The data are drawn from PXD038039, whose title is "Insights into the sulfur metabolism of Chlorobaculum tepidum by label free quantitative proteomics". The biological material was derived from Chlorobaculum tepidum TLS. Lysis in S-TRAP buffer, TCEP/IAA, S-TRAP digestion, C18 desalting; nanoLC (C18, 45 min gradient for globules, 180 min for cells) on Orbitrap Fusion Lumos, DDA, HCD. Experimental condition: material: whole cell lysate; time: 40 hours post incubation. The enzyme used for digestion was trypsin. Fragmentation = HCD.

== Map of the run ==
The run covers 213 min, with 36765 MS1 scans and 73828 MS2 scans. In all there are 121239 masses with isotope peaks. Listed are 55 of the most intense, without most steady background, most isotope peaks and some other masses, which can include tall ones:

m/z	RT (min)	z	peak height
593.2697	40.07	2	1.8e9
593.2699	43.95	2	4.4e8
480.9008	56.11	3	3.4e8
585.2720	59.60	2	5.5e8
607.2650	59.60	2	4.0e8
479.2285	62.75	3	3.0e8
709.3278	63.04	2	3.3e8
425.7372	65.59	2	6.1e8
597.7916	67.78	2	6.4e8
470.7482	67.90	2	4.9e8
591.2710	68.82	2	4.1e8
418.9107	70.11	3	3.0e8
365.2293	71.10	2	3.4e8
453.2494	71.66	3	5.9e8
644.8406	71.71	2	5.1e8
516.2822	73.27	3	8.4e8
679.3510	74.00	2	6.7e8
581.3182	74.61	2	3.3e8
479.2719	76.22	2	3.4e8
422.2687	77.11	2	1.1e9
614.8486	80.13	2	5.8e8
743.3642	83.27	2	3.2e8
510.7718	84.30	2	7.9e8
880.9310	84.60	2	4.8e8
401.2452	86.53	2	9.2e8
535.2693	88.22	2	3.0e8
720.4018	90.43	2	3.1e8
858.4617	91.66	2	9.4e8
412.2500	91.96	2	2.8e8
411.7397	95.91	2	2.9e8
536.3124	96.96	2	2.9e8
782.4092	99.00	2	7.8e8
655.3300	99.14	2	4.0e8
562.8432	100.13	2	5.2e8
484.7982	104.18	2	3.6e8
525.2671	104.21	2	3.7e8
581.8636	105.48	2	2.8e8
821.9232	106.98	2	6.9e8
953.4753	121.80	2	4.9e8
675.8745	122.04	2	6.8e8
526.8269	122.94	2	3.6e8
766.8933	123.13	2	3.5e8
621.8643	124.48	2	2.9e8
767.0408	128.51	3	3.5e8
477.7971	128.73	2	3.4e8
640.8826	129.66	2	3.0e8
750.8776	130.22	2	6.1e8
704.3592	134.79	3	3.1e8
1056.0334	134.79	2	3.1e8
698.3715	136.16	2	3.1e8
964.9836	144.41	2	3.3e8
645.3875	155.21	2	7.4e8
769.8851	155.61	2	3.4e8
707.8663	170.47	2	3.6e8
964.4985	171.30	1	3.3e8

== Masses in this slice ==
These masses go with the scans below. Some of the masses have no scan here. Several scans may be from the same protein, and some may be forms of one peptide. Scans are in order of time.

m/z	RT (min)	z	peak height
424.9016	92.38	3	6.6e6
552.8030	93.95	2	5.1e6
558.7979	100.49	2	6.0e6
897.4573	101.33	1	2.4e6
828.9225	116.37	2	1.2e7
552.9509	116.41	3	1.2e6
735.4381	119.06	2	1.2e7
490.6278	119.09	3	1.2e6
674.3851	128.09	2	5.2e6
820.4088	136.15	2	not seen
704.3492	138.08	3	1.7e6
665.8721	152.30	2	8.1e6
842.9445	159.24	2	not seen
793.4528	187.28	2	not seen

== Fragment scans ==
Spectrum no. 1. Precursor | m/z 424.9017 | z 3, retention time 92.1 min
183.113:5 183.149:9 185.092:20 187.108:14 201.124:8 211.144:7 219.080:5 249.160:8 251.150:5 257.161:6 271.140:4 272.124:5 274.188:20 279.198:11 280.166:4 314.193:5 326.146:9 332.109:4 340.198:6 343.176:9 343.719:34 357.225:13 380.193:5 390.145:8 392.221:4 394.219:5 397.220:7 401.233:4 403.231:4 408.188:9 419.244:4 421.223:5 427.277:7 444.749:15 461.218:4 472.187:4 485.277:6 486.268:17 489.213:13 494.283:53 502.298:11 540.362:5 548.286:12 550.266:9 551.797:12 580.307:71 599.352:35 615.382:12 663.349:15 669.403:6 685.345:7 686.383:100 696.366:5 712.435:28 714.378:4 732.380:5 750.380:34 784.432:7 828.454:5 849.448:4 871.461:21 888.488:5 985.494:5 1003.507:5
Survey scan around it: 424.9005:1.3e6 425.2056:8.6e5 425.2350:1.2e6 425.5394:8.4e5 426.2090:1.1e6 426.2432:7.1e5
Peptide candidates:
  IGDVSDELLRR: almost certain
Protein: Oxidoreductase, short-chain dehydrogenase/reductase family (CT1774, Q8KBL2)
Matched peaks:
  580.307 y10++
  494.283 y8++
  343.719 y5++
  871.461 y7-NH3+
  444.749 y7++
  551.797 y9++
  279.198 y4++
  784.432 y6-NH3+
  427.277 y3-NH3+
  485.277 y8-H2O++
  669.403 y5-NH3+
  540.362 y4-NH3+
  272.124 int GDV
  314.193 y2-NH3+
  888.488 y7+
  332.109 int SDE
  401.233 y6++

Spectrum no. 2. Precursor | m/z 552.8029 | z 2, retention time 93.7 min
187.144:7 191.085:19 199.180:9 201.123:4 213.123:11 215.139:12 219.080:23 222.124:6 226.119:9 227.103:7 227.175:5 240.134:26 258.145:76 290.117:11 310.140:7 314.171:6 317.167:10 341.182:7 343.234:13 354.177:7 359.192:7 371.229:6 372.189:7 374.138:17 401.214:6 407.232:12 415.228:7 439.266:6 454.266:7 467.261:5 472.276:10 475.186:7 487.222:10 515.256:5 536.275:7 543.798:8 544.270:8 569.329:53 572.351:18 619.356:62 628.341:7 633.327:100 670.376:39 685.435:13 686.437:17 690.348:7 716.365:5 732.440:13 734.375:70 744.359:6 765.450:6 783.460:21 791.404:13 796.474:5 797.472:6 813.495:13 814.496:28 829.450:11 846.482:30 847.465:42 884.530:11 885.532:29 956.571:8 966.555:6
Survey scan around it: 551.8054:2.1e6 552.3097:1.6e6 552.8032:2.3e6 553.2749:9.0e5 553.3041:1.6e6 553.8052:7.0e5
Peptide candidates:
  SGLLTPEM(ox)IK: almost certain
Protein: Oxidoreductase, short-chain dehydrogenase/reductase family (CT1774, Q8KBL2)
Matched peaks:
  633.327 y5+
  258.145 b3+
  734.375 y6+
  569.329 b6+
  847.465 y7+
  670.376 y6-CH4SO+
  240.134 b3-H2O+
  783.460 y7-CH4SO+
  374.138 int PEM(ox)
  343.234 a4+
  215.139 int LT
  407.232 y3+
  829.450 y7-H2O+
  317.167 y5++
  487.222 int PEM(ox)I
  472.276 b5+
  199.180 int LL-CO
  543.798 precursor-H2O++
  475.186 int TPEM(ox)
  227.103 int PE
  415.228 y7-H2O++
  536.275 y4+
  187.144 int LT-CO
  454.266 b5-H2O+
  371.229 b4+
  227.175 int LL
  716.365 y6-H2O+
Probably co-isolated: M(ox)AAQIANVLR, charge 2, m/z 551.81; its peaks: b2+ 219.080, b3+ 290.117, y5+ 572.351, y6+ 685.435, y7+ 813.495, y8+ 884.530

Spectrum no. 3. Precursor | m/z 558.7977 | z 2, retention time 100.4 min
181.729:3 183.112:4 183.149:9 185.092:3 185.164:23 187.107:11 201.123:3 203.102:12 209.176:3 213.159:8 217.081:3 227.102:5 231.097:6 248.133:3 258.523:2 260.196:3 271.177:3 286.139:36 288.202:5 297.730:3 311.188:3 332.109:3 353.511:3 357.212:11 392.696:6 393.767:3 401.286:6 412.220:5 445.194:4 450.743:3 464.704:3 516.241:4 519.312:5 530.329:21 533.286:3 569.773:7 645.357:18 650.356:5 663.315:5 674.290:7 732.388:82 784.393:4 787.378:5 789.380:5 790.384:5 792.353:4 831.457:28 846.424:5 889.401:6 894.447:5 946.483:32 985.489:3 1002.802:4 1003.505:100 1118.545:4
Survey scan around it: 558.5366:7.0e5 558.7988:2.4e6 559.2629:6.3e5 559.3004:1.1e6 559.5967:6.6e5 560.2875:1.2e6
Peptide candidates:
  IGDVSDELLR: almost certain
Protein: Oxidoreductase, short-chain dehydrogenase/reductase family (CT1774, Q8KBL2)
Matched peaks:
  1003.505 y9+
  732.388 y6+
  286.139 b3+
  946.483 y8+
  831.457 y7+
  530.329 y4+
  645.357 y5+
  187.107 int VS
  401.286 y3+
  288.202 y2+
  445.194 int SDEL
  985.489 y9-H2O+
  332.109 int SDE
  271.177 y2-NH3+

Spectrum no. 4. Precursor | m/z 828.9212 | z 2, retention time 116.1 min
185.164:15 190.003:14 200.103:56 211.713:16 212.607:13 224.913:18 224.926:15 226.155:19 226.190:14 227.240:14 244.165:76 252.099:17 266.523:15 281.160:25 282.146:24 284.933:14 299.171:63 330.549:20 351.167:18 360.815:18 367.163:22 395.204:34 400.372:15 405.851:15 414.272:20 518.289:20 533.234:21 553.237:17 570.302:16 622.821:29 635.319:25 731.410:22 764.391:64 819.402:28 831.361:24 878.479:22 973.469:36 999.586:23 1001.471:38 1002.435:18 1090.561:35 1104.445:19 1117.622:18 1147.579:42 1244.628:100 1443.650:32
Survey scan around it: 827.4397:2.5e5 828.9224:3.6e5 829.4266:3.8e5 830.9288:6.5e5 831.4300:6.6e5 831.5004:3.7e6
Peptide candidates:
  QAVNPGPDFGPYGLPK: almost certain
Protein: Oxidoreductase, short-chain dehydrogenase/reductase family (CT1774, Q8KBL2)
Matched peaks:
  1244.628 y12+
  244.165 y2+
  299.171 b3+
  200.103 b2+
  1147.579 y11+
  1090.561 y10+
  395.204 b4-H2O+
  622.821 y12++
  281.160 b3-H2O+
  282.146 b3-NH3+
  731.410 y7+
  367.163 int PGPD
  878.479 y8+
  414.272 y4+
  226.155 y2-H2O+

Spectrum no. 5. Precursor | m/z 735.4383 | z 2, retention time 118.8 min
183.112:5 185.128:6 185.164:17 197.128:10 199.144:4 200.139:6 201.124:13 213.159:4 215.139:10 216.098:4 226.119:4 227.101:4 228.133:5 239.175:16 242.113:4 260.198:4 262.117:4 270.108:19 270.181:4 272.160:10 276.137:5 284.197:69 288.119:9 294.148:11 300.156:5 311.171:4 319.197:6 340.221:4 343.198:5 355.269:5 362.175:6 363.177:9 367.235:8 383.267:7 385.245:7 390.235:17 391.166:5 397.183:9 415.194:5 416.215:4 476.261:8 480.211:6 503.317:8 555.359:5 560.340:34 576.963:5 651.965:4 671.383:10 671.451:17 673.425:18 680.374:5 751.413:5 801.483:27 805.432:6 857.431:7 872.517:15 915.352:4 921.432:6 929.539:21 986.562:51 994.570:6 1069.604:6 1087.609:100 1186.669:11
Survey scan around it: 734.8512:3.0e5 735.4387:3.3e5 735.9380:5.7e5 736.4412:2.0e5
Peptide candidates:
  VALVTGGAGAIGLATAK: almost certain
Protein: Oxidoreductase, short-chain dehydrogenase/reductase family (CT1774, Q8KBL2)
Matched peaks:
  1087.609 y13+
  284.197 b3+
  986.562 y12+
  560.340 y6+
  801.483 y9+
  929.539 y11+
  673.425 y7+
  185.164 int LV-CO
  390.235 y4+
  872.517 y10+
  201.124 y2-NH3+
  1186.669 y14+
  503.317 y5+
  385.245 int ALVT
  383.267 b4+
  200.139 y2-H2O+
  319.197 y3+
  185.128 int AL
  1069.604 y13-H2O+
  355.269 a4+
  343.198 int GLAT
  213.159 int LV
  216.098 int TGG

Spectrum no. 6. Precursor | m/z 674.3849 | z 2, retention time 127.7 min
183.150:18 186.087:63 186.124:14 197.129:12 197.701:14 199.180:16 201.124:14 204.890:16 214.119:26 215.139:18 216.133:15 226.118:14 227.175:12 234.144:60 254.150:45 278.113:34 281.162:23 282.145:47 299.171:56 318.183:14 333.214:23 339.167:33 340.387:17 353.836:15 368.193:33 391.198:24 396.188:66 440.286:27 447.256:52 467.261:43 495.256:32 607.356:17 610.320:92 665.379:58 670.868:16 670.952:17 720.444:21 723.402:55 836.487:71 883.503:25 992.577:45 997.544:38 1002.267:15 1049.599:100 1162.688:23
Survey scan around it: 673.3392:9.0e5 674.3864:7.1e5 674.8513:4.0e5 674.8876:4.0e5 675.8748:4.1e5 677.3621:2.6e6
Peptide candidates:
  QGIGGVLLYNVSK: almost certain
Protein: Oxidoreductase, short-chain dehydrogenase/reductase family (CT1774, Q8KBL2)
Matched peaks:
  1049.599 y10+
  610.320 y5+
  836.487 y7+
  396.188 b5-NH3+
  186.087 b2+
  234.144 y2+
  665.379 precursor-H2O++
  299.171 b3+
  723.402 y6+
  447.256 y4+
  282.145 b3-NH3+
  992.577 y9+
  997.544 b10-H2O+
  278.113 int YN
  339.167 b4-NH3+
  495.256 b6-NH3+
  214.119 int NV
  883.503 b9-H2O+
  391.198 int LYN
  1162.688 y11+
  333.214 y3+
  281.162 b3-H2O+
  720.444 b8-H2O+
  607.356 b7-H2O+
  199.180 int LL-CO
  216.133 y2-H2O+
  186.124 int NV-CO
  227.175 int LL

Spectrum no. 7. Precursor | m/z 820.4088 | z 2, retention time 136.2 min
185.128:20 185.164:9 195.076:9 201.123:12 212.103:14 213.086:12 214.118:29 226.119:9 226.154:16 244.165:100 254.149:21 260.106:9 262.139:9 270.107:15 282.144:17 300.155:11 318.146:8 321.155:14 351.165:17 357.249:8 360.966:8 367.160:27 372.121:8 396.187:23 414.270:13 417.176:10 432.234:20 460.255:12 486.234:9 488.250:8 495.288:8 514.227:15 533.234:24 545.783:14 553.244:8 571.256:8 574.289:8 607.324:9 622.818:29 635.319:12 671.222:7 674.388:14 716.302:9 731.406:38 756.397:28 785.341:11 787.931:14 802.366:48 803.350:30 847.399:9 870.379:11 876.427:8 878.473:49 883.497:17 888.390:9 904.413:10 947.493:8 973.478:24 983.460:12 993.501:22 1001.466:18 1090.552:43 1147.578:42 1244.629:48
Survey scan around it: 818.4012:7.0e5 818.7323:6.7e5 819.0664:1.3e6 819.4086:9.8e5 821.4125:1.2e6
Against scan 4, this peptide measures about 17.02 Da lighter. The peaks in common include scan 4's y2+, y4+, y7+, y8+, y10+, y11+, y12+ and y12++. Shifted by that mass: that scan's b3+ to 282.144.
Peptide candidates:
  (pyro)-QAVNPGPDFGPYGLPK: almost certain
Protein: Oxidoreductase, short-chain dehydrogenase/reductase family (CT1774, Q8KBL2)
Matched peaks:
  244.165 y2+
  878.473 y8+
  1244.629 y12+
  1090.552 y10+
  1147.578 y11+
  731.406 y7+
  214.118 int VN
  622.818 y12++
  367.160 int PGPD
  533.234 b6-NH3+
  396.187 b4+
  993.501 y9+
  254.149 a3+
  282.144 b3+
  226.154 y2-H2O+
  514.227 int PGPDF
  270.107 int GPD
  674.388 y6+
  212.103 int NP
  545.783 y10++
  414.270 y4+
  213.086 int PD
  417.176 int GPDF
  574.289 y11++
  357.249 y3+
  488.250 y9-H2O++
  318.146 int GPY

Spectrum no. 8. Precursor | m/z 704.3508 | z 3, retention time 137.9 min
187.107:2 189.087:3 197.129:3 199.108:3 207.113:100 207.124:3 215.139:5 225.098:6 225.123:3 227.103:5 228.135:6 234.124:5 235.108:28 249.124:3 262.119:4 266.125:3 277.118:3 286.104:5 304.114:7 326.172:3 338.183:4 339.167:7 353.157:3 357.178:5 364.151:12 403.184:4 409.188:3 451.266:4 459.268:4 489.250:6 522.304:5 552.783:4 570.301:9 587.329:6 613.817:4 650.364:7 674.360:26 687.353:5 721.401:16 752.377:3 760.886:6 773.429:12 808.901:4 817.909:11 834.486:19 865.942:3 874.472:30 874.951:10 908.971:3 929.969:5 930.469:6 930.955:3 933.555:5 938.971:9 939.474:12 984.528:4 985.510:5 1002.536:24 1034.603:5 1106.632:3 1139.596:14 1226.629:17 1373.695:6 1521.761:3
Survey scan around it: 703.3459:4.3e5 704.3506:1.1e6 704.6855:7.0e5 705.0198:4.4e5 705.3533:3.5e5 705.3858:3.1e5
Peptide candidates:
  SFELNFFSHQTVSQNAVR: almost certain
Protein: Oxidoreductase, short-chain dehydrogenase/reductase family (CT1774, Q8KBL2)
Matched peaks:
  207.113 a2+
  874.472 y8+
  235.108 b2+
  674.360 y6+
  1002.536 y9+
  1226.629 y11+
  1139.596 y10+
  939.474 y16++ iso1
  364.151 b3+
  773.429 y7+
  817.909 y14++
  570.301 y10++
  938.971 y16++
  339.167 int ELN-H2O
  930.469 y16-H2O++ iso1
  228.135 int LN
  225.098 int SH
  1373.695 y12+
  760.886 y13++
  587.329 y5+
  357.178 int ELN
  687.353 y12++
  234.124 int NF-CO
  985.510 y9-NH3+
  929.969 y16-H2O++
  613.817 y11++
  984.528 y9-H2O+
  262.119 int NF
  459.268 y4+
  808.901 y14-H2O++
  249.124 int FE-CO
  277.118 int FE
  752.377 y13-NH3++
  409.188 int NFF
  353.157 int SHQ
  266.125 int HQ
  865.942 y15-NH3++
  187.107 int VS
Probably co-isolated: TSDVAGDGTTTATVLAQAIYR, charge 3, m/z 704.36; its peaks: b2+ 189.087, b3+ 304.114, y2+ 338.183, b4+ 403.184, y3+ 451.266, y4+ 522.304, y5+ 650.364, y6+ 721.401, y7+ 834.486, y8+ 933.555, y9+ 1034.603

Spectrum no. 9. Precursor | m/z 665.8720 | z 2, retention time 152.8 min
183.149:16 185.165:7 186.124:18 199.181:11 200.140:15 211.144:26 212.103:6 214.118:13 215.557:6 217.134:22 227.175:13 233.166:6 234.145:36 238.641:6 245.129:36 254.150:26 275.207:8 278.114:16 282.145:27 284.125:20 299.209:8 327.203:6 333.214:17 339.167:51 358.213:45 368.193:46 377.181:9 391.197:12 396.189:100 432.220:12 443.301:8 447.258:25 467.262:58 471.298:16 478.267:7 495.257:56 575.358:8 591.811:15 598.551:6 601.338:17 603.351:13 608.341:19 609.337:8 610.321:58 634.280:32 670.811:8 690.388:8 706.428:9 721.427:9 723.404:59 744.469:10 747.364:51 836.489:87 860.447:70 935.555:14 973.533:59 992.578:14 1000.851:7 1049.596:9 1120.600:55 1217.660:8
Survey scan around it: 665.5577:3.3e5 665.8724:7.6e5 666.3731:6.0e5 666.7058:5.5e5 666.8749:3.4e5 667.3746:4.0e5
Relative to scan 6, the neutral mass is about 17.03 Da lighter. Recurring here: scan 6's y2+, y3+, y4+, y5+, y6+, y7+, y9+ and y10+. Moved by the same mass: scan 6's b3+ to 282.145.
Peptide candidates:
  (pyro)-QGIGGVLLYNVSK: almost certain
Protein: Oxidoreductase, short-chain dehydrogenase/reductase family (CT1774, Q8KBL2)
Matched peaks:
  396.189 b5+
  836.489 y7+
  723.404 y6+
  610.321 y5+
  467.262 a6+
  495.257 b6+
  339.167 b4+
  368.193 a5+
  234.145 y2+
  282.145 b3+
  254.150 a3+
  447.258 y4+
  608.341 b7+
  186.124 int NV-CO
  333.214 y3+
  278.114 int YN
  935.555 y8+
  992.578 y9+
  227.175 int LL
  214.118 int NV
  391.197 int LYN
  199.181 int LL-CO
  377.181 int YNV
  1049.596 y10+
  721.427 b8+
  327.203 int IGGV

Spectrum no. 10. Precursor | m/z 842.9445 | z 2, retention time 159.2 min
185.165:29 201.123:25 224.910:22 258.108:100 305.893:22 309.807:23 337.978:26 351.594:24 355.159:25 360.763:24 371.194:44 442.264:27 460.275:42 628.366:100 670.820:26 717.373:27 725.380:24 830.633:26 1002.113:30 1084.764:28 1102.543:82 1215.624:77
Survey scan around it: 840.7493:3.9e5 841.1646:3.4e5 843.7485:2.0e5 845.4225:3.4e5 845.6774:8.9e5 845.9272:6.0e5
Peptide candidates:
  GAEIVIMDIDPAALEK: highly likely
Protein: Oxidoreductase, short-chain dehydrogenase/reductase family (CT1774, Q8KBL2)
Matched peaks:
  258.108 b3+
  628.366 y6+
  1102.543 y10+
  1215.624 y11+
  371.194 b4+
  460.275 y4+
  442.264 y4-H2O+
  355.159 int DPAA
  725.380 y7-H2O+

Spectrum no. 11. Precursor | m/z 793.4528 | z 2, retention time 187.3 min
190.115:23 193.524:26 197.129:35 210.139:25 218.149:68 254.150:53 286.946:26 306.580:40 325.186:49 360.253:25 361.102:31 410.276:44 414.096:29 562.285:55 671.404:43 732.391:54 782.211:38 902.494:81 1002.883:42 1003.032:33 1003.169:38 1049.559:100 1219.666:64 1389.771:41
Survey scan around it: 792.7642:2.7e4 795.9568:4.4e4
Peptide candidates:
  VPGLGLFGLGLSAADAK: almost certain
Protein: Oxidoreductase, short-chain dehydrogenase/reductase family (CT1774, Q8KBL2)
Matched peaks:
  1049.559 y11+
  902.494 y10+
  218.149 y2+
  1219.666 y13+
  562.285 y6+
  732.391 y8+
  254.150 b3+
  325.186 int PGLG
  1389.771 y15+
  197.129 b2+

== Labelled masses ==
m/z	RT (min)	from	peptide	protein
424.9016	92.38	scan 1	IGDVSDELLRR	Oxidoreductase, short-chain dehydrogenase/reductase family (Q8KBL2)
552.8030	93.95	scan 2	SGLLTPEM(ox)IK	Oxidoreductase, short-chain dehydrogenase/reductase family (Q8KBL2)
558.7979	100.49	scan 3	IGDVSDELLR	Oxidoreductase, short-chain dehydrogenase/reductase family (Q8KBL2)
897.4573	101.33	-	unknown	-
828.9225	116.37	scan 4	QAVNPGPDFGPYGLPK	Oxidoreductase, short-chain dehydrogenase/reductase family (Q8KBL2)
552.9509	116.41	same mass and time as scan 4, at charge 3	QAVNPGPDFGPYGLPK	Oxidoreductase, short-chain dehydrogenase/reductase family (Q8KBL2)
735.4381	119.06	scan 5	VALVTGGAGAIGLATAK	Oxidoreductase, short-chain dehydrogenase/reductase family (Q8KBL2)
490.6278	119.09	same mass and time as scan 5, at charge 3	VALVTGGAGAIGLATAK	Oxidoreductase, short-chain dehydrogenase/reductase family (Q8KBL2)
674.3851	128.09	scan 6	QGIGGVLLYNVSK	Oxidoreductase, short-chain dehydrogenase/reductase family (Q8KBL2)
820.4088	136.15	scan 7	(pyro)-QAVNPGPDFGPYGLPK	Oxidoreductase, short-chain dehydrogenase/reductase family (Q8KBL2)
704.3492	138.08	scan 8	SFELNFFSHQTVSQNAVR	Oxidoreductase, short-chain dehydrogenase/reductase family (Q8KBL2)
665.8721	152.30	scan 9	(pyro)-QGIGGVLLYNVSK	Oxidoreductase, short-chain dehydrogenase/reductase family (Q8KBL2)
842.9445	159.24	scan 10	GAEIVIMDIDPAALEK	Oxidoreductase, short-chain dehydrogenase/reductase family (Q8KBL2)
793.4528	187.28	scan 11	VPGLGLFGLGLSAADAK	Oxidoreductase, short-chain dehydrogenase/reductase family (Q8KBL2)

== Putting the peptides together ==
- Scans 1, 2, 3, 4, 5, 6, 7, 8, 9, 10 and 11: 9 peptides of Oxidoreductase, short-chain dehydrogenase/reductase family (CT1774, Q8KBL2). These scans cover residues 375-391, 447-463, 469-484, 535-563, 568-596 and 627-636 of its 694 residues.